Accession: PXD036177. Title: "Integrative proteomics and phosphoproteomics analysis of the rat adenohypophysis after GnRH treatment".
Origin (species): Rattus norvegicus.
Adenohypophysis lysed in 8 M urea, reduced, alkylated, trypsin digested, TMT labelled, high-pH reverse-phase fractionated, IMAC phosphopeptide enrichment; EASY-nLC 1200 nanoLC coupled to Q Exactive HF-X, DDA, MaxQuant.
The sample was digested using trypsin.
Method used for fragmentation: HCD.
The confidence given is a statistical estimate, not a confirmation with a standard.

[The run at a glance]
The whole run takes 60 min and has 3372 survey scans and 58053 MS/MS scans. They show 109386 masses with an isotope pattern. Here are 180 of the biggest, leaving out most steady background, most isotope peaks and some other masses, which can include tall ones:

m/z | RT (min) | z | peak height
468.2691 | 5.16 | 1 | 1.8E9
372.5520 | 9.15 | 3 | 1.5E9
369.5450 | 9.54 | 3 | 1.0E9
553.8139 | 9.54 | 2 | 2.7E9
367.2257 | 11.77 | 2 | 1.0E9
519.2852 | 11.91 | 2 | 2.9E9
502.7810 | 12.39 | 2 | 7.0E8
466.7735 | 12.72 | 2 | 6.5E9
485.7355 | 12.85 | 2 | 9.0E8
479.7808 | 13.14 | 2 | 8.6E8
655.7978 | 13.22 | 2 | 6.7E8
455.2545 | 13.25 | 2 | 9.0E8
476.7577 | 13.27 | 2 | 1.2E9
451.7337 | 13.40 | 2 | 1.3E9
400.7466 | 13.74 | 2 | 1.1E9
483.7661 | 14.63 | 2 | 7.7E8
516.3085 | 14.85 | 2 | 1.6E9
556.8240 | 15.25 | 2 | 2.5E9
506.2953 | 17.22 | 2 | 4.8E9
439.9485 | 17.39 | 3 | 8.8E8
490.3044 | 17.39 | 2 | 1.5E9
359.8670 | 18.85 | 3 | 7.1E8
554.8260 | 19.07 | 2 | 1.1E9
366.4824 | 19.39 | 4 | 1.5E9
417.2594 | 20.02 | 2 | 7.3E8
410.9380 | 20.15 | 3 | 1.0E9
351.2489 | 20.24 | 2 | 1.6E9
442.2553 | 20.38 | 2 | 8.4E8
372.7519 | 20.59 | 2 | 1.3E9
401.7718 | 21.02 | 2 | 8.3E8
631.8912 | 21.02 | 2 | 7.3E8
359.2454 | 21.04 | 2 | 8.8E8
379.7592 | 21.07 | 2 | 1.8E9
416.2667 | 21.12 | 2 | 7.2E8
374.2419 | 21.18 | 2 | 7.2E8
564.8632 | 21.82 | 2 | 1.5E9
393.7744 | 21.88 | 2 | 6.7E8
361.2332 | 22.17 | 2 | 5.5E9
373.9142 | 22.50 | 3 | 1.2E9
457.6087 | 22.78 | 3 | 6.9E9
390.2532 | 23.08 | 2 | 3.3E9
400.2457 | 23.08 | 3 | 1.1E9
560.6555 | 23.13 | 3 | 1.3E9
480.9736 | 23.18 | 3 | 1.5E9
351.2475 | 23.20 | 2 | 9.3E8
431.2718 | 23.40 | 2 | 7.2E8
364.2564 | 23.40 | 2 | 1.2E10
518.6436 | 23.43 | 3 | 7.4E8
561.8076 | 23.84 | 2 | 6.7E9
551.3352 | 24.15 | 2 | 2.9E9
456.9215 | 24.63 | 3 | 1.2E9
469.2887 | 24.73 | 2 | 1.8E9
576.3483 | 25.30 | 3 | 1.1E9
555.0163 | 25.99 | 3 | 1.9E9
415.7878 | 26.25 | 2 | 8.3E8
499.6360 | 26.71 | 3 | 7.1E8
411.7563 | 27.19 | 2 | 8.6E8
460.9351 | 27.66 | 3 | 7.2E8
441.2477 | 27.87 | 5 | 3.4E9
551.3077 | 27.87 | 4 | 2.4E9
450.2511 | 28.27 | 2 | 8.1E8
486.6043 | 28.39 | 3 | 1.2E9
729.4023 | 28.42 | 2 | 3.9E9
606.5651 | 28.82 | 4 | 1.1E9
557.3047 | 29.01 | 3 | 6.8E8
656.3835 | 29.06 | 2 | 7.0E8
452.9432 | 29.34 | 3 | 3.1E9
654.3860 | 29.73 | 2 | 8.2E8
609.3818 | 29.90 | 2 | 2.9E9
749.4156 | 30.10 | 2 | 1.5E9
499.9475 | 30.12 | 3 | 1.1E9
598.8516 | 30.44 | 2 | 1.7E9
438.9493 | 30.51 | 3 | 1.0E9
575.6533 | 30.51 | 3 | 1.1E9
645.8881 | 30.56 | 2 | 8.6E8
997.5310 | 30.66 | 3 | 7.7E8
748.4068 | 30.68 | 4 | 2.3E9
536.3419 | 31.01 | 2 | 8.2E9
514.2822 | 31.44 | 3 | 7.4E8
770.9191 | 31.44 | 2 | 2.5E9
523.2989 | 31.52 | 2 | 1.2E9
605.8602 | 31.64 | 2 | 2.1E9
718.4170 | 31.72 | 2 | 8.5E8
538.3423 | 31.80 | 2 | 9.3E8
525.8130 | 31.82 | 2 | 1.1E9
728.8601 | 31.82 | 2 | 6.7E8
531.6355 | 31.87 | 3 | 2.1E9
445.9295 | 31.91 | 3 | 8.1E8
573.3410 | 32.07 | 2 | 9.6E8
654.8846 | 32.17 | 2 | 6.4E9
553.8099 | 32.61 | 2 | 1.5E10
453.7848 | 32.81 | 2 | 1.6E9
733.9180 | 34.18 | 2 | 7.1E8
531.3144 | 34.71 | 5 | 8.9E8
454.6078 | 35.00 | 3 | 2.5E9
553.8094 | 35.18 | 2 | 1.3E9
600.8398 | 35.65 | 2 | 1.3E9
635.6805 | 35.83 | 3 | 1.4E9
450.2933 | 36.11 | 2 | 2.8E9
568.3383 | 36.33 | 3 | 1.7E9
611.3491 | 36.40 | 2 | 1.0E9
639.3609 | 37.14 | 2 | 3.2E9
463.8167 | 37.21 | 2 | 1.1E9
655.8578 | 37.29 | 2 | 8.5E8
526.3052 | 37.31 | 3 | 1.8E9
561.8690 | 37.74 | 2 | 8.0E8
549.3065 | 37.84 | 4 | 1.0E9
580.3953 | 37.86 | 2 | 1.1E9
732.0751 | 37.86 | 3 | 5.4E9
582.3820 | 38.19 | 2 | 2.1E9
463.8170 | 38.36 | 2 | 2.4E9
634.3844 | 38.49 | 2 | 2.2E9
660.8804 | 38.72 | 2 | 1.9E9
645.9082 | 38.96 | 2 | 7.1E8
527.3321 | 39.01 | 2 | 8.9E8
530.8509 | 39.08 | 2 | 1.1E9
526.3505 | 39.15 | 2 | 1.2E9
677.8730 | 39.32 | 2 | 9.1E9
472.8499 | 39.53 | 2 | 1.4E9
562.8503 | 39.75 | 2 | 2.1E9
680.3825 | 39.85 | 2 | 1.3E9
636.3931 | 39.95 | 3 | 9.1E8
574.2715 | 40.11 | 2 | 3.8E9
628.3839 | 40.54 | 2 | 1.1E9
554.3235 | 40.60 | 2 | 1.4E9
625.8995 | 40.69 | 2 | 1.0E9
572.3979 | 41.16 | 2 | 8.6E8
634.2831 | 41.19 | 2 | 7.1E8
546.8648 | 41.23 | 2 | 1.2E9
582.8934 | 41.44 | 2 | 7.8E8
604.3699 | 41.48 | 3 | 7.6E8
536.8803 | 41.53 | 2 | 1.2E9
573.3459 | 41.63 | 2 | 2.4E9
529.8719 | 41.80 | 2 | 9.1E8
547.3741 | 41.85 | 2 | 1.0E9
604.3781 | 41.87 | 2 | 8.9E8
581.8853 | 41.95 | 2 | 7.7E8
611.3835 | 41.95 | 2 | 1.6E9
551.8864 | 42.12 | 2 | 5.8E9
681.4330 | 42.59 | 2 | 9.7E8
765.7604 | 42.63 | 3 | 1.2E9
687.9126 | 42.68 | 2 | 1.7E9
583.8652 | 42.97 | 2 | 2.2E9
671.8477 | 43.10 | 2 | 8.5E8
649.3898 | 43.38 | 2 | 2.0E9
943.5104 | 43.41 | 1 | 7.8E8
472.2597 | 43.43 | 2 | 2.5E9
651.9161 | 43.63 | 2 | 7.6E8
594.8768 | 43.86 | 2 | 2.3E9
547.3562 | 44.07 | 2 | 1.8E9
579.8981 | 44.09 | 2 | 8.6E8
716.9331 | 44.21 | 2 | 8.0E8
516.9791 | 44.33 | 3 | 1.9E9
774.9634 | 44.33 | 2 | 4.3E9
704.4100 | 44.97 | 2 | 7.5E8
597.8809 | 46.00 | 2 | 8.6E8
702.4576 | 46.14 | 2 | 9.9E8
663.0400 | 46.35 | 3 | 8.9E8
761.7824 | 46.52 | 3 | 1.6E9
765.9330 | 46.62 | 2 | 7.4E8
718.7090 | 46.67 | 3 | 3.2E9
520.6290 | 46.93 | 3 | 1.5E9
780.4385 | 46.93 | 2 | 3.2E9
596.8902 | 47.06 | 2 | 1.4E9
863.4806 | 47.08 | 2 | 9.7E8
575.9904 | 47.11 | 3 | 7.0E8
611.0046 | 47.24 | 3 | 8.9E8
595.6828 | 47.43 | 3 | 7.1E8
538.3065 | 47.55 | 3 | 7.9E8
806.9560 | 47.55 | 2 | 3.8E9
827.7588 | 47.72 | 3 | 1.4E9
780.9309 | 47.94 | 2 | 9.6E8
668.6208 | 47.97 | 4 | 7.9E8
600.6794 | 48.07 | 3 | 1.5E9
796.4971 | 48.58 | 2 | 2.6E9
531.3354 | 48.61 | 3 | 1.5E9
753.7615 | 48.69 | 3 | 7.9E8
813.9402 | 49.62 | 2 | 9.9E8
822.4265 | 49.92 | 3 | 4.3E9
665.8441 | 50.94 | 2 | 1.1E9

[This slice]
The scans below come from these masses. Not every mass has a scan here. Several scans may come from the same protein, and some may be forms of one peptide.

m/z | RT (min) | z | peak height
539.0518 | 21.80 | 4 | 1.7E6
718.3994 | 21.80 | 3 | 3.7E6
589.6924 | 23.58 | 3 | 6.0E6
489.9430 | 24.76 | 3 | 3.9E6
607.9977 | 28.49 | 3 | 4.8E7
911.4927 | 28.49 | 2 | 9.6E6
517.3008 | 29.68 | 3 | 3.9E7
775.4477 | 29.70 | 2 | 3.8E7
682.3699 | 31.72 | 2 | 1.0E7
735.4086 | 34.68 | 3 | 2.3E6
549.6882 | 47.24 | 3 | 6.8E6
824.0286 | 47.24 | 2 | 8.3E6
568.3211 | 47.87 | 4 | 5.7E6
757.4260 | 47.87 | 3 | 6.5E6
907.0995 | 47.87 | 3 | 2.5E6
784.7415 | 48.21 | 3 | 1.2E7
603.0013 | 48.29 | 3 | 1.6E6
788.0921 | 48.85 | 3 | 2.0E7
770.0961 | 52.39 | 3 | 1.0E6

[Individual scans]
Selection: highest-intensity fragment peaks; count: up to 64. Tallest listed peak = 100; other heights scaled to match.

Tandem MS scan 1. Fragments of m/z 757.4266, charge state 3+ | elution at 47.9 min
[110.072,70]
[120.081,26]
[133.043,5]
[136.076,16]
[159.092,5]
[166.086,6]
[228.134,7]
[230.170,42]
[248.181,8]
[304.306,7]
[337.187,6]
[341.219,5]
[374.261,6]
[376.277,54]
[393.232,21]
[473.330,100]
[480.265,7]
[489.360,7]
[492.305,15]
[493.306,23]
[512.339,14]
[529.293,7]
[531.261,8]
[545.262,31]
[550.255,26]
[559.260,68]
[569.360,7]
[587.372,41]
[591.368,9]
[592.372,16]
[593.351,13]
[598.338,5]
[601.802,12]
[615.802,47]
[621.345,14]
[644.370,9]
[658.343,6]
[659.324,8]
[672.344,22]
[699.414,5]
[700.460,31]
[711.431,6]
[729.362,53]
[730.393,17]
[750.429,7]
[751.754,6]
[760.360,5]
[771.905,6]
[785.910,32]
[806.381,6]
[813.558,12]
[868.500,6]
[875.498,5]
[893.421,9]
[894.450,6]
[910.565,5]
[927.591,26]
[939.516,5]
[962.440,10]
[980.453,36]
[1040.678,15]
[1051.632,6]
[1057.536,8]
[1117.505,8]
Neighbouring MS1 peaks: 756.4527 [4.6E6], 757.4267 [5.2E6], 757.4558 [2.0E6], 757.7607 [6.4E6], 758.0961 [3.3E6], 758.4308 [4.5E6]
Putative peptide: [TMT6plex]-EGDQFSSHLINLLNPK[TMT6plex] (confidence 99%)
Peaks accounted for:
Imm-H 110.072
Imm-F 120.081
int. IN 228.134
whole tag 230.170
int. LIN 341.219
y1 376.277
y2 473.330
b3 531.261
b8-H2O^2 550.255
b8^2 559.260
y3-H2O 569.360
y3 587.372
b9^2 615.802
b4 659.324
b10^2 672.344
y4 700.460
b11^2 729.362
prec-NH3^3 751.754
b12^2 785.910
b5 806.381
b6 893.421
y6-NH3 910.565
y6 927.591
b7-H2O 962.440
b7 980.453
y7 1040.678
b8 1117.505

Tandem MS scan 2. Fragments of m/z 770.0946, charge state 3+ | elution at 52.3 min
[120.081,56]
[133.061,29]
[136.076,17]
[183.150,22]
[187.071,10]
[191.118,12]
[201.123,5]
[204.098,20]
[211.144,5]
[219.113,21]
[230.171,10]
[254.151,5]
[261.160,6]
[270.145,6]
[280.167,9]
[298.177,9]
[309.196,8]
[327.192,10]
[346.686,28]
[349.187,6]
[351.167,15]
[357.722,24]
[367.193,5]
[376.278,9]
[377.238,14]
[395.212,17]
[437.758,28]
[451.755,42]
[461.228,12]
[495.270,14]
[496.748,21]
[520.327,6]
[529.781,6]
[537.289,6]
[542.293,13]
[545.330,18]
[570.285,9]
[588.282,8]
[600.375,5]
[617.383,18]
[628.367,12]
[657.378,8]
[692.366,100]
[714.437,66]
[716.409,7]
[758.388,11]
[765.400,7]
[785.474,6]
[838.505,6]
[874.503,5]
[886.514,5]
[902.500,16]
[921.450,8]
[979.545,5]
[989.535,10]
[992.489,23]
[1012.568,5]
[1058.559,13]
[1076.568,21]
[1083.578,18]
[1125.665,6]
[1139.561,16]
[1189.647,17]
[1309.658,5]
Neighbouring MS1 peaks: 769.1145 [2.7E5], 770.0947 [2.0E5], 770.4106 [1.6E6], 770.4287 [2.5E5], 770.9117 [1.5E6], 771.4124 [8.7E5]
Putative peptide: [TMT6plex]-ENN[Deamidated]AVYAFLGLTAPPGSK[TMT6plex] (confidence 55%); or [TMT6plex]-EN[Deamidated]NAVYAFLGLTAPPGSK[TMT6plex] (confidence 45%)
Too few site-determining ions to place the modification firmly.
Fragments explained for the leading candidate:
Imm-F 120.081
Imm-Y 136.076
whole tag 230.171
int. TAP 270.145
y4^2 309.196
y5^2 357.722
y1 376.278
y3 520.327
b3 588.282
y4 617.383
y5 714.437
b5 758.388
y6 785.474
y7 886.514
b6 921.450
b7 992.489
b8 1139.561
b10 1309.658

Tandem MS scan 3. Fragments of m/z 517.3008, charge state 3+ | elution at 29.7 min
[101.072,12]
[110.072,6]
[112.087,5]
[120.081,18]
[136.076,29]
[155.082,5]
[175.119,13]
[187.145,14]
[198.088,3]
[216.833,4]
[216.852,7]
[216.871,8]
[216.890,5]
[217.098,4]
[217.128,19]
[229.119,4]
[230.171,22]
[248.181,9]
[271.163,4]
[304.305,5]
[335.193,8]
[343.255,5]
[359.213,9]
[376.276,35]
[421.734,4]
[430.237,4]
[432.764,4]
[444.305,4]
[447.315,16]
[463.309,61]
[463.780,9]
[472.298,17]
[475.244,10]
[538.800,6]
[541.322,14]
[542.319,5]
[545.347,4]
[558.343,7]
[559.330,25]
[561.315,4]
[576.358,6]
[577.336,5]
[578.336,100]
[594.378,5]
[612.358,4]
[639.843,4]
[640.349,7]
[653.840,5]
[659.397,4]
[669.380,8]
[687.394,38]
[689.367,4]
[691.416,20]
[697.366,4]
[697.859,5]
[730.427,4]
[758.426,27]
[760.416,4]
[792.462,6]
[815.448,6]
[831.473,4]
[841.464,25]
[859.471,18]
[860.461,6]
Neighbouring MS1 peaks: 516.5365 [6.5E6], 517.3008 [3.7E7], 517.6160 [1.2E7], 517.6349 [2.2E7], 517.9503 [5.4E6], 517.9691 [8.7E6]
Putative peptide: [TMT6plex]-ELSQATIDSK[TMT6plex] (confidence 99%)
Peaks accounted for:
Imm-Q 101.072
int. ID 229.119
whole tag 230.171
b1 359.213
y1 376.276
a2 444.305
y2 463.309
b2 472.298
b3-H2O 541.322
b3 559.330
y3-NH3 561.315
y3 578.336
a4 659.397
b4-H2O 669.380
b4 687.394
y4 691.416
a5 730.427
b5 758.426
y5 792.462
a6 831.473
b6-H2O 841.464
b6 859.471

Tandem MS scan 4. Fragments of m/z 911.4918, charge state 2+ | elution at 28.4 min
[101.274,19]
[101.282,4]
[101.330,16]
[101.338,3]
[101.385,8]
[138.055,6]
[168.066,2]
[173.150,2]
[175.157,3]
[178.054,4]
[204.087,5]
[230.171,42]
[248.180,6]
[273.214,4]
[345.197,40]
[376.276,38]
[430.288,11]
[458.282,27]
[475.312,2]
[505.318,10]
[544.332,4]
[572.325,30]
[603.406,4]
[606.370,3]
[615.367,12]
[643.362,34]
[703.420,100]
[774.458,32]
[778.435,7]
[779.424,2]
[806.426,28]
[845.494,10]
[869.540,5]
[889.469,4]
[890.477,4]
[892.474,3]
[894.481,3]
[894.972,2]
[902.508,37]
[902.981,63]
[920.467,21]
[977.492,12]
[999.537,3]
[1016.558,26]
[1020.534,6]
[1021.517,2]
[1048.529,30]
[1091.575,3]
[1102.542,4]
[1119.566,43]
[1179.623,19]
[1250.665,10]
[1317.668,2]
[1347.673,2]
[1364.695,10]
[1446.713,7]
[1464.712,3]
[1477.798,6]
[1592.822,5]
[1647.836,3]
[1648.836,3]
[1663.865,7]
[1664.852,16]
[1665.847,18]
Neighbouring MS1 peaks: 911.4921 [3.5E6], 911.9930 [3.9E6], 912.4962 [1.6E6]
Putative peptide: [TMT6plex]-DINAYNGAAPTEK[TMT6plex] (confidence 99%)
Peaks accounted for:
whole tag 230.171
b1 345.197
y1 376.276
a2 430.288
b2 458.282
y2 505.318
a3 544.332
b3 572.325
y3 606.370
a4 615.367
b4 643.362
y4 703.420
y5 774.458
a5 778.435
b5 806.426
y6 845.494
a6 892.474
y7 902.508
prec-NH3^2 902.981
b6 920.467
b7 977.492
y8-NH3 999.537
y8 1016.558
a8 1020.534
b8 1048.529
a9 1091.575
b9-NH3 1102.542
b9 1119.566
y9 1179.623
y10 1250.665
b11 1317.668
y11-NH3 1347.673
y11 1364.695
b12 1446.713
y12 1477.798

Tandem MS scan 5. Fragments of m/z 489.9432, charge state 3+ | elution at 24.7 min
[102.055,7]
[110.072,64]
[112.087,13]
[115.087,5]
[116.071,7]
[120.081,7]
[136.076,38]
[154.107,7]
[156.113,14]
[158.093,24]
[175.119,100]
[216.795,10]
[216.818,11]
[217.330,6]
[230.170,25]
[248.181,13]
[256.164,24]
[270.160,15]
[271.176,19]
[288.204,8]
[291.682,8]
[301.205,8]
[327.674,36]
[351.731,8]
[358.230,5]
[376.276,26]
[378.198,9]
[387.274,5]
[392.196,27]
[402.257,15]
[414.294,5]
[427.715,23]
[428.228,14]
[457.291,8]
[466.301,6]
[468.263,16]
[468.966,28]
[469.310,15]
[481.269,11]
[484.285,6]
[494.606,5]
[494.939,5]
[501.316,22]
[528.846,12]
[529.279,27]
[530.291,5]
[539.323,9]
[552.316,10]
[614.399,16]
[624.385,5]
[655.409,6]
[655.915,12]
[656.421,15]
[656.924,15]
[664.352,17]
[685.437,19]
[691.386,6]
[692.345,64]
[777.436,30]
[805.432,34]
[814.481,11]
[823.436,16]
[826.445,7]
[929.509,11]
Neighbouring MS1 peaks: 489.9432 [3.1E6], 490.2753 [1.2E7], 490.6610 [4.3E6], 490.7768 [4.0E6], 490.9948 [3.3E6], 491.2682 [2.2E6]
Putative peptide: [TMT6plex]-ATHDEAINVLR (confidence 99%)
Peaks accounted for:
Imm-E 102.055
Imm-H 110.072
Imm-R-NH3 112.087
y1-NH3 158.093
y1 175.119
whole tag 230.170
b3^2 270.160
y2-NH3 271.176
y2 288.204
b1 301.205
b4^2 327.674
y3 387.274
b5^2 392.196
b2 402.257
b6^2 427.715
y4-NH3 484.285
y4 501.316
y5 614.399
y6 685.437
y7 814.481
y8 929.509

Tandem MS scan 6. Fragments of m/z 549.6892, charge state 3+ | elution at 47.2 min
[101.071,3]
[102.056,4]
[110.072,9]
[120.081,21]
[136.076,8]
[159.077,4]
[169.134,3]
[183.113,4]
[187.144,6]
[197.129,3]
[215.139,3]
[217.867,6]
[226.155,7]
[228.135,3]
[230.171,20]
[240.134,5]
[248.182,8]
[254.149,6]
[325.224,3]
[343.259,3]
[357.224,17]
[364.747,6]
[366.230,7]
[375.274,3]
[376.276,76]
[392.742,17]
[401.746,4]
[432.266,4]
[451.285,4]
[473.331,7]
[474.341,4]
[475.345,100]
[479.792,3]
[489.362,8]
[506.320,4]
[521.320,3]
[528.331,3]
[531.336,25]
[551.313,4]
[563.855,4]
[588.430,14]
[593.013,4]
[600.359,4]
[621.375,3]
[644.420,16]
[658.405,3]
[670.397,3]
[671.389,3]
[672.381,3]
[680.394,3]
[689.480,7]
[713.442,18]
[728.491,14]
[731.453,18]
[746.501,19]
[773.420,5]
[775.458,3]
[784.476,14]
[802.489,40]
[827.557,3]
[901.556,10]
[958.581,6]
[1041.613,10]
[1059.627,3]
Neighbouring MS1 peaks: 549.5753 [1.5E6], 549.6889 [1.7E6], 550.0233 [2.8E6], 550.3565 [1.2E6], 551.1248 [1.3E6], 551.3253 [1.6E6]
Putative peptide: [TMT6plex]-TTVISAVGTIVK[TMT6plex] (confidence 99%)
Peaks accounted for:
int. SA 159.077
int. TI-CO 187.144
int. TI-H2O 197.129
int. TI 215.139
int. AVG 228.135
whole tag 230.171
y5-H2O^2 364.747
y1 376.276
b2 432.266
y2 475.345
b3 531.336
y3 588.430
b4 644.420
y4 689.480
b5-H2O 713.442
y5-H2O 728.491
b5 731.453
y5 746.501
b6-H2O 784.476
b6 802.489
y6-H2O 827.557
b7 901.556
b8 958.581
b9-H2O 1041.613
b9 1059.627

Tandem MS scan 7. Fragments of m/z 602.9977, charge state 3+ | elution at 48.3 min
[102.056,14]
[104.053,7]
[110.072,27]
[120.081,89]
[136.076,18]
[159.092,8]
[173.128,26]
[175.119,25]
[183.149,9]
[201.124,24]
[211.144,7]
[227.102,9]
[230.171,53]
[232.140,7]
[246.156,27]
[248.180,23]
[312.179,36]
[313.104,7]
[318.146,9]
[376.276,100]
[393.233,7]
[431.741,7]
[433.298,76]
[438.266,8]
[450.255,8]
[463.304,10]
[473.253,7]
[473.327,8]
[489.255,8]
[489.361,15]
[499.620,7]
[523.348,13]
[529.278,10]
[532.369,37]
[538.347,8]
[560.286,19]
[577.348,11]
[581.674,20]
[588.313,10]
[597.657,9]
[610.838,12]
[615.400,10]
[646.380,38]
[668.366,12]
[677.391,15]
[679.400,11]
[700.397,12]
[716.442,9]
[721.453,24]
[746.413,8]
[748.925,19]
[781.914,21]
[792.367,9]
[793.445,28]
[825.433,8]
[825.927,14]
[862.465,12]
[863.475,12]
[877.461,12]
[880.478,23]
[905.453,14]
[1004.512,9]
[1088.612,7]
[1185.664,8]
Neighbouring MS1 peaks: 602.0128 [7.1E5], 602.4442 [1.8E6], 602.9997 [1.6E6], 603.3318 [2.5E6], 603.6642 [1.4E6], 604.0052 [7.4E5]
Putative peptide: [TMT6plex]-YGPVFSFTM[Oxidation]VGK[TMT6plex] (confidence 90%)
Peaks accounted for:
Imm-M 104.053
Imm-F 120.081
Imm-Y 136.076
whole tag 230.171
y1 376.276
b1 393.233
y2 433.298
b2 450.255
y3 532.369
y4-CH4SO 615.400
b4 646.380
y4 679.400
b5 793.445
b6-H2O 862.465
b6-H2O+i 863.475
b6 880.478

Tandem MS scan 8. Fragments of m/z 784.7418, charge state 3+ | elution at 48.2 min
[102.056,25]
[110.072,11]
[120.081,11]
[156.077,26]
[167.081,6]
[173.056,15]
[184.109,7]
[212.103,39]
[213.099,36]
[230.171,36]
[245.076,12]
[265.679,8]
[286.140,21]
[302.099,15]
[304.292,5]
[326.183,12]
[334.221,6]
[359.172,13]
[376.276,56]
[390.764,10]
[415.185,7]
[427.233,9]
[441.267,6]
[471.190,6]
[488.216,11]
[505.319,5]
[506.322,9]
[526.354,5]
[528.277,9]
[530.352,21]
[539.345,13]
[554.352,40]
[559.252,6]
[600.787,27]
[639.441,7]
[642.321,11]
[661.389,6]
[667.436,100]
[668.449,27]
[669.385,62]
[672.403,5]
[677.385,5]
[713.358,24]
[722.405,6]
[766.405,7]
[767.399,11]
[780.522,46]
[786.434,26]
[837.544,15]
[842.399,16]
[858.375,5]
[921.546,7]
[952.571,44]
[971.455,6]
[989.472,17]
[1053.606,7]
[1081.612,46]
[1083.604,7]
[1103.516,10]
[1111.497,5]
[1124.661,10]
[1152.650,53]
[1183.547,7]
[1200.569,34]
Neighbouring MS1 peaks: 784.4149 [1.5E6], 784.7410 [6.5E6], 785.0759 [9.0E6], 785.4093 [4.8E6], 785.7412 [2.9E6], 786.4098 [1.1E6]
Putative peptide: [TMT6plex]-PGGLLLGDEAPNFEANTTIGH (confidence 99%)
Peaks accounted for:
Imm-E 102.056
Imm-H 110.072
Imm-F 120.081
y1 156.077
int. GD 173.056
int. PN-CO 184.109
int. PN 212.103
y2 213.099
whole tag 230.171
int. DE 245.076
int. LGD 286.140
int. GDE 302.099
y3 326.183
int. PNF 359.172
int. LGDE 415.185
y4 427.233
b3 441.267
int. PNFE 488.216
a4 526.354
y5 528.277
b4 554.352
int. PNFEA 559.252
y11^2 600.787
a5 639.441
y6 642.321
b5 667.436
y7 713.358
b6 780.522
b7 837.544
y8 842.399
b8 952.571
y9-H2O 971.455
y9 989.472
b9 1081.612
y10 1103.516
a10 1124.661
b10 1152.650
y11-NH3 1183.547
y11 1200.569

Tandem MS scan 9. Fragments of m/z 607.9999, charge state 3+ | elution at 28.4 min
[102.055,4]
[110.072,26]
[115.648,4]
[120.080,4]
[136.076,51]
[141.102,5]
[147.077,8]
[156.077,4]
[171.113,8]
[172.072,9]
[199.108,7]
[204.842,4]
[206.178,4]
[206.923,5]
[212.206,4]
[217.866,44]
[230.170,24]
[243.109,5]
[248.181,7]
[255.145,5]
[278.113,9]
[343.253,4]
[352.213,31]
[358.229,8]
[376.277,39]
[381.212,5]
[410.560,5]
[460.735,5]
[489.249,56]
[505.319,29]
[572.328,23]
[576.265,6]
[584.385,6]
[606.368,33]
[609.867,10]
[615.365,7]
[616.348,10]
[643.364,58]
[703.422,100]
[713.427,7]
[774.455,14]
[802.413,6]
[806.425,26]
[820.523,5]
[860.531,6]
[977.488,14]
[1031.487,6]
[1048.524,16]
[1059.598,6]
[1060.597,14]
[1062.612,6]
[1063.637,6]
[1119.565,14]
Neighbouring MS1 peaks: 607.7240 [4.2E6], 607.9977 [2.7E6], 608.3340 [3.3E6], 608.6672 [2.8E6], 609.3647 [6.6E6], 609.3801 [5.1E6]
Same neutral mass as scan 4, in a different charge state and at about the same time. Shared peaks include scan 4's b7, b8, b9, y1, y2, y3, y4 and y5.
Putative peptide: [TMT6plex]-DINAYNGAAPTEK[TMT6plex] (confidence 99%)
Peaks accounted for:
Imm-E 102.055
Imm-Y 136.076
int. PT-CO 171.113
int. NG 172.072
int. PT 199.108
whole tag 230.170
int. NGA 243.109
int. YN 278.113
y4^2 352.213
y1 376.277
y2 505.319
b3 572.328
y3 606.368
a4 615.365
b4 643.364
y4 703.422
y5 774.455
b5 806.425
b7 977.488
b8 1048.524
b9 1119.565

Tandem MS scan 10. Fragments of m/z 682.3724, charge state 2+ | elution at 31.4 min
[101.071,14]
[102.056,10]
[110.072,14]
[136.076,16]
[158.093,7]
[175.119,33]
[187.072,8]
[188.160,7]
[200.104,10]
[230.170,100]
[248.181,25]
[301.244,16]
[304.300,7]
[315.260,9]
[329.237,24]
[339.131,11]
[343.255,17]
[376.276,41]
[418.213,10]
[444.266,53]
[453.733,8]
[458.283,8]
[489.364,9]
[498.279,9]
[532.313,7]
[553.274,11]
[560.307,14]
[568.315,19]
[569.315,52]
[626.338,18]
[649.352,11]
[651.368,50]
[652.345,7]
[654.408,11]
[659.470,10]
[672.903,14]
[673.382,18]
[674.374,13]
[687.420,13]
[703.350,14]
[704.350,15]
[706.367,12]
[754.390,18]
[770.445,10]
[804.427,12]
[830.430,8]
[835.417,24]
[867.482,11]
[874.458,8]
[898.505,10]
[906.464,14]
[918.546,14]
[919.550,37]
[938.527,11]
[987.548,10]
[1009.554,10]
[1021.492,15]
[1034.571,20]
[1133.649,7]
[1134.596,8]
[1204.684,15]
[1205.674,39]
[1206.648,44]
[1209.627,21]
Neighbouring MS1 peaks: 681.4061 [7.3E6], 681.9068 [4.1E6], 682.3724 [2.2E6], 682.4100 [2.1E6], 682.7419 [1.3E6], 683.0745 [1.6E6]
Putative peptide: [TMT6plex]-LGC[Carbamidomethyl]PLQQYR (confidence 90%)
Peaks accounted for:
Imm-Q 101.071
Imm-Y 136.076
y1-NH3 158.093
y1 175.119
whole tag 230.170
a1 315.260
b1 343.255
a3 532.313
b3 560.307
b5 770.445
b6 898.505
y8 1021.492
Likely interfering peptide: [TMT6plex]-FGSQGEAQAAIQGLHGSR [z=3] - y5 569.315, y6 626.338, b4 649.352, b6 835.417, y8 867.482, y10 1009.554

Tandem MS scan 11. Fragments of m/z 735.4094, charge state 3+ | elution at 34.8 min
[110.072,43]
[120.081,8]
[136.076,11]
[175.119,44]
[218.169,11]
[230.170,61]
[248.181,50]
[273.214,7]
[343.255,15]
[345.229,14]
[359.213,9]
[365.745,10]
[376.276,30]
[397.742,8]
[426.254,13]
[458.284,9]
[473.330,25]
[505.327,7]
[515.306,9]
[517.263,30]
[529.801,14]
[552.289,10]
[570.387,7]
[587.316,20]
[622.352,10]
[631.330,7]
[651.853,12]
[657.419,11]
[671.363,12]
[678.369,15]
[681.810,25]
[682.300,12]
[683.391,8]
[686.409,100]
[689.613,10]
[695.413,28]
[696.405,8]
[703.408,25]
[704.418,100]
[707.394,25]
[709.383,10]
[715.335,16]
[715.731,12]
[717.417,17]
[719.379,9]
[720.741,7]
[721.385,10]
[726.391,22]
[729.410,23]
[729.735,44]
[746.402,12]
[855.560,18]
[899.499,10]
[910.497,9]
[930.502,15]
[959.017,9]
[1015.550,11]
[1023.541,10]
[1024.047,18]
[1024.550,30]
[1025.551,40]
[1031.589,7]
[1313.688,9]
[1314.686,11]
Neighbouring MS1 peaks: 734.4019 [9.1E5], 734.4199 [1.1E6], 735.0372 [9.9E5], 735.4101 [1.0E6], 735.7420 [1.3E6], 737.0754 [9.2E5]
Putative peptide: [TMT6plex]-K[TMT6plex]WEEDRDTVIEGLR (confidence 99%)
Peaks accounted for:
y1 175.119
whole tag 230.170
y3 345.229
y9^2 529.801
y10^2 587.316
b6^2 651.853
y6 686.409
b7^2 709.383
prec-H2O^3 729.410
prec-NH3^3 729.735
b11^2 930.502
b12^2 959.017
b13^2 1015.550
b4 1031.589

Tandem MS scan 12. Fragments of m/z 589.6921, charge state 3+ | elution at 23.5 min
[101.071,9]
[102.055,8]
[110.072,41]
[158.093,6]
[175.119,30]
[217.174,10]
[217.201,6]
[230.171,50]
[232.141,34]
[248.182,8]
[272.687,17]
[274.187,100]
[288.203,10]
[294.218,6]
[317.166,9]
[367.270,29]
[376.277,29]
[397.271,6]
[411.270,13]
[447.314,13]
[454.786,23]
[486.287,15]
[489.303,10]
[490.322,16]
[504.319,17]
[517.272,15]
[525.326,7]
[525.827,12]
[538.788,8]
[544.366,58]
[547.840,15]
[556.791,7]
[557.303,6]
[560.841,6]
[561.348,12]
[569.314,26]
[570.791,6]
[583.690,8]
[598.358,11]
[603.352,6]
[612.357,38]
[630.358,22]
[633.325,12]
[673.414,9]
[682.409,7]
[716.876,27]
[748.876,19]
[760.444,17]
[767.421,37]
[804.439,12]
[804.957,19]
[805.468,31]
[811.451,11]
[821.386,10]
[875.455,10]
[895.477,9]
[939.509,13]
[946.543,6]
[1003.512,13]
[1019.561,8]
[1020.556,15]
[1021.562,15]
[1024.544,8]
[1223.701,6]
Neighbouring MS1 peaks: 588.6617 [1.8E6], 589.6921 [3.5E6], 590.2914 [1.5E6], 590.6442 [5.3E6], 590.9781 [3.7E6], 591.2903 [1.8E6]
Putative peptide: [TMT6plex]-K[TMT6plex]YASVSEPAK[TMT6plex] (confidence 99%)
Peaks accounted for:
Imm-E 102.055
whole tag 230.171
y3^2 272.687
b1^2 294.218
y1 376.277
b3^2 411.270
y2 447.314
b4^2 454.786
b5^2 504.319
y3 544.366
b6^2 547.840
prec-H2O^3 583.690
b7-H2O^2 603.352
b7^2 612.357
y4 673.414
y5 760.444
y7 946.543
b7 1223.701
Likely interfering peptide: [TMT6plex]-QQM[Oxidation]LEQHLQDVR [z=3] - y1 175.119, y2 274.187, b2 486.287, y4 517.272, y5 630.358, b3 633.325, y6 767.421, b5 875.455, y7 895.477, b6 1003.512

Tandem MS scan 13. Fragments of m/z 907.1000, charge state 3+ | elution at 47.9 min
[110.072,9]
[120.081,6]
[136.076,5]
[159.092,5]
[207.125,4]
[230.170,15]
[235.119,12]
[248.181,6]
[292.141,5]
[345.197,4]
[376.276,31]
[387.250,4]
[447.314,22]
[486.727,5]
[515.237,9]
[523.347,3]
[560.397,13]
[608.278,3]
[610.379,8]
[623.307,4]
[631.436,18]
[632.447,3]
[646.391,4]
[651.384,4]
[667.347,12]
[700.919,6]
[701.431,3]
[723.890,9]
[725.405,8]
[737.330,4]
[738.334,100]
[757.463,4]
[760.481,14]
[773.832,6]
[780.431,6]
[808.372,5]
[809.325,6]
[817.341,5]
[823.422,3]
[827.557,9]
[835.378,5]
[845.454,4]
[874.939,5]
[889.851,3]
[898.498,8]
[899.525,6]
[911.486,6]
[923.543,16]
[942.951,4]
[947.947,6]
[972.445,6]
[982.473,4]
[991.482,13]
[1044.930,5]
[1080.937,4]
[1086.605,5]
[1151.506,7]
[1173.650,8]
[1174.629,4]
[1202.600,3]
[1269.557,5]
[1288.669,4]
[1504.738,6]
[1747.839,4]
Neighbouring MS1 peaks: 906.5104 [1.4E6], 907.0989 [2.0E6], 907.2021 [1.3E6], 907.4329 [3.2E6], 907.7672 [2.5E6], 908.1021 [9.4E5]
Putative peptide: [TMT6plex]-DMFDPHGWSEDSYYEALAK[TMT6plex] (confidence 99%)
Peaks accounted for:
Imm-H 110.072
Imm-F 120.081
Imm-Y 136.076
Imm-W 159.092
int. PH-CO 207.125
whole tag 230.170
int. PH 235.119
int. PHG 292.141
b1 345.197
y1 376.276
y2 447.314
b6^2 486.727
b7^2 515.237
y3 560.397
b8^2 608.278
b3 623.307
y4 631.436
b4 738.334
y5 760.481
b11^2 773.832
b12^2 817.341
y6 923.543
y14^2 942.951
b6 972.445
y15-H2O^2 982.473
y15^2 991.482
b15^2 1044.930
y7 1086.605
y9 1288.669
y11 1504.738
y13 1747.839

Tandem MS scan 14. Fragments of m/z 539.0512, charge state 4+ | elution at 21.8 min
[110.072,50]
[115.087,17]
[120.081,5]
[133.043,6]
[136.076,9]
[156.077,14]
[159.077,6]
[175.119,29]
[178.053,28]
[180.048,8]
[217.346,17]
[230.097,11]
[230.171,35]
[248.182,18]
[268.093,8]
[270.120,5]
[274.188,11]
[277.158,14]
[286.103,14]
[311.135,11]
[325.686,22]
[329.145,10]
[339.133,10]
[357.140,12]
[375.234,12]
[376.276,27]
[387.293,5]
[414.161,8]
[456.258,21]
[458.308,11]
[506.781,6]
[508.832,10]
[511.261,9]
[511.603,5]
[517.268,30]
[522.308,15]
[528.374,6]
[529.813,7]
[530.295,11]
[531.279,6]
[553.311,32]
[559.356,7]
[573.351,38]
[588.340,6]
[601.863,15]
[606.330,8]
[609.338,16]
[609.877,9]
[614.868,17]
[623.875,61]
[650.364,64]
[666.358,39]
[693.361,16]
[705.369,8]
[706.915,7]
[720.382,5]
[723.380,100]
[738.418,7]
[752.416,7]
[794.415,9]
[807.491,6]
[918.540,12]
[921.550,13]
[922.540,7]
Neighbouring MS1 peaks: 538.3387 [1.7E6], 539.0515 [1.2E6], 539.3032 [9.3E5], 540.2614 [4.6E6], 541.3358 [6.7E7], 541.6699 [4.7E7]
Putative peptide: [TMT6plex]-K[TMT6plex]TQVTETPC[Carbamidomethyl]PPPSPR (confidence 99%)
Peaks accounted for:
Imm-C(cam) 133.043
y1 175.119
whole tag 230.171
y5^2 277.158
y6^2 325.686
y4 456.258
b4^2 458.308
b5^2 508.832
y5 553.311
b6^2 573.351
b7-H2O^2 614.868
b7^2 623.875
y6 650.364
b9^2 752.416

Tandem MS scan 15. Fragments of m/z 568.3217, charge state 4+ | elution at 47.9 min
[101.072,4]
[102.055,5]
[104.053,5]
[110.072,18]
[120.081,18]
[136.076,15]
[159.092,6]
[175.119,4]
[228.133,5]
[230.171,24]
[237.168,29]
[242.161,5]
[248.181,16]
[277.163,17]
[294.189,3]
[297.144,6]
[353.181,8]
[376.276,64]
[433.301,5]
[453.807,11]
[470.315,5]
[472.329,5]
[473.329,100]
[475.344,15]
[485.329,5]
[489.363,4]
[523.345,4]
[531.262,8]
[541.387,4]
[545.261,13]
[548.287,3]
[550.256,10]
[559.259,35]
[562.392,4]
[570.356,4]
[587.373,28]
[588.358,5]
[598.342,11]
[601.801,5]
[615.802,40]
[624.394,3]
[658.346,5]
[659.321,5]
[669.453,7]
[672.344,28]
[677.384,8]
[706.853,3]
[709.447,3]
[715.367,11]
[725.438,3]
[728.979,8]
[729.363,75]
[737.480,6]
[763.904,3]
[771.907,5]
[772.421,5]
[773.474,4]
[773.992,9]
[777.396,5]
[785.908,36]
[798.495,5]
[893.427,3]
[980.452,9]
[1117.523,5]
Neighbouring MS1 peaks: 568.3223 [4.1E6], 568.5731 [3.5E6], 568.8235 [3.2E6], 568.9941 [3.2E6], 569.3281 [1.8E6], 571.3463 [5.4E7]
The same neutral mass as scan 1, at another charge and at about the same time. The peaks in common include that scan's b8^2, b9^2, b10^2, b11^2, b12^2, y1, y2 and y3.
Putative peptide: [TMT6plex]-EGDQFSSHLINLLNPK[TMT6plex] (confidence 99%)
Peaks accounted for:
Imm-Q 101.072
Imm-E 102.055
Imm-H 110.072
Imm-F 120.081
int. IN 228.133
whole tag 230.171
y2^2 237.168
y3^2 294.189
y1 376.276
y2 473.329
b3 531.262
b8-H2O^2 550.256
b8^2 559.259
y3 587.373
b9^2 615.802
b4 659.321
b10^2 672.344
b11^2 729.363
b12-NH3^2 777.396
b12^2 785.908
b6 893.427
b7 980.452
b8 1117.523

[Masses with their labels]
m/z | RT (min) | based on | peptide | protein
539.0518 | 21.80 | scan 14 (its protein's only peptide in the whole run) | [TMT6plex]-K[TMT6plex]TQVTETPC[Carbamidomethyl]PPPSPR | Klhdc4 (rests on one peptide)
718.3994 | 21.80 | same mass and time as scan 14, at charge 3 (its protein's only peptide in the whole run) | [TMT6plex]-K[TMT6plex]TQVTETPC[Carbamidomethyl]PPPSPR | Klhdc4 (rests on one peptide)
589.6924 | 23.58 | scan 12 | [TMT6plex]-K[TMT6plex]YASVSEPAK[TMT6plex] | Plaa
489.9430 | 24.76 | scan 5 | [TMT6plex]-ATHDEAINVLR | Mpdz
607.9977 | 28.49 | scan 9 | [TMT6plex]-DINAYNGAAPTEK[TMT6plex] | Prdx6
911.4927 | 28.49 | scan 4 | [TMT6plex]-DINAYNGAAPTEK[TMT6plex] | Prdx6
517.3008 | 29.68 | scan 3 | [TMT6plex]-ELSQATIDSK[TMT6plex] | Plaa
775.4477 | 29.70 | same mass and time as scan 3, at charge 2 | [TMT6plex]-ELSQATIDSK[TMT6plex] | Plaa
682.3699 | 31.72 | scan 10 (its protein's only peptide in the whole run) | [TMT6plex]-LGC[Carbamidomethyl]PLQQYR | Ssh3 (rests on one peptide)
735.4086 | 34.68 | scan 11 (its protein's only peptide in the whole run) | [TMT6plex]-K[TMT6plex]WEEDRDTVIEGLR | Agpat3 (rests on one peptide)
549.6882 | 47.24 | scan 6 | [TMT6plex]-TTVISAVGTIVK[TMT6plex] | Sap30bp
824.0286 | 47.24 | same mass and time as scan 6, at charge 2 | [TMT6plex]-TTVISAVGTIVK[TMT6plex] | Sap30bp
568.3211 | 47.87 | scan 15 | [TMT6plex]-EGDQFSSHLINLLNPK[TMT6plex] | Plaa
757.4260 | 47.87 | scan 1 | [TMT6plex]-EGDQFSSHLINLLNPK[TMT6plex] | Plaa
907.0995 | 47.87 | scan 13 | [TMT6plex]-DMFDPHGWSEDSYYEALAK[TMT6plex] | Sap30bp
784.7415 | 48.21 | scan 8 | [TMT6plex]-PGGLLLGDEAPNFEANTTIGH | Prdx6
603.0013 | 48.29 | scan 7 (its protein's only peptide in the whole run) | [TMT6plex]-YGPVFSFTM[Oxidation]VGK[TMT6plex] | Cyp51a1 (rests on one peptide)
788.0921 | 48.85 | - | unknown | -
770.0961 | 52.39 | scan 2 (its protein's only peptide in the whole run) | [TMT6plex]-ENN[Deamidated]AVYAFLGLTAPPGSK[TMT6plex] (site uncertain) | Sh3bgrl (rests on one peptide)

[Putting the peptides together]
- Scans 1, 3, 12 and 15: 3 peptides of Phospholipase A-2-activating protein (Plaa, P54319). These scans cover residues 316-325, 635-650 and 774-783 of its 795 residues.
- Scans 4, 8 and 9: 2 peptides of Peroxiredoxin-6 (Prdx6, O35244). These scans cover residues 2-22 and 85-97 of its 224 residues.
- Scans 6 and 13: 2 peptides of SAP30 binding protein (Sap30bp, F7FPJ9). These scans cover residues 184-202 and 293-304 of its 308 residues.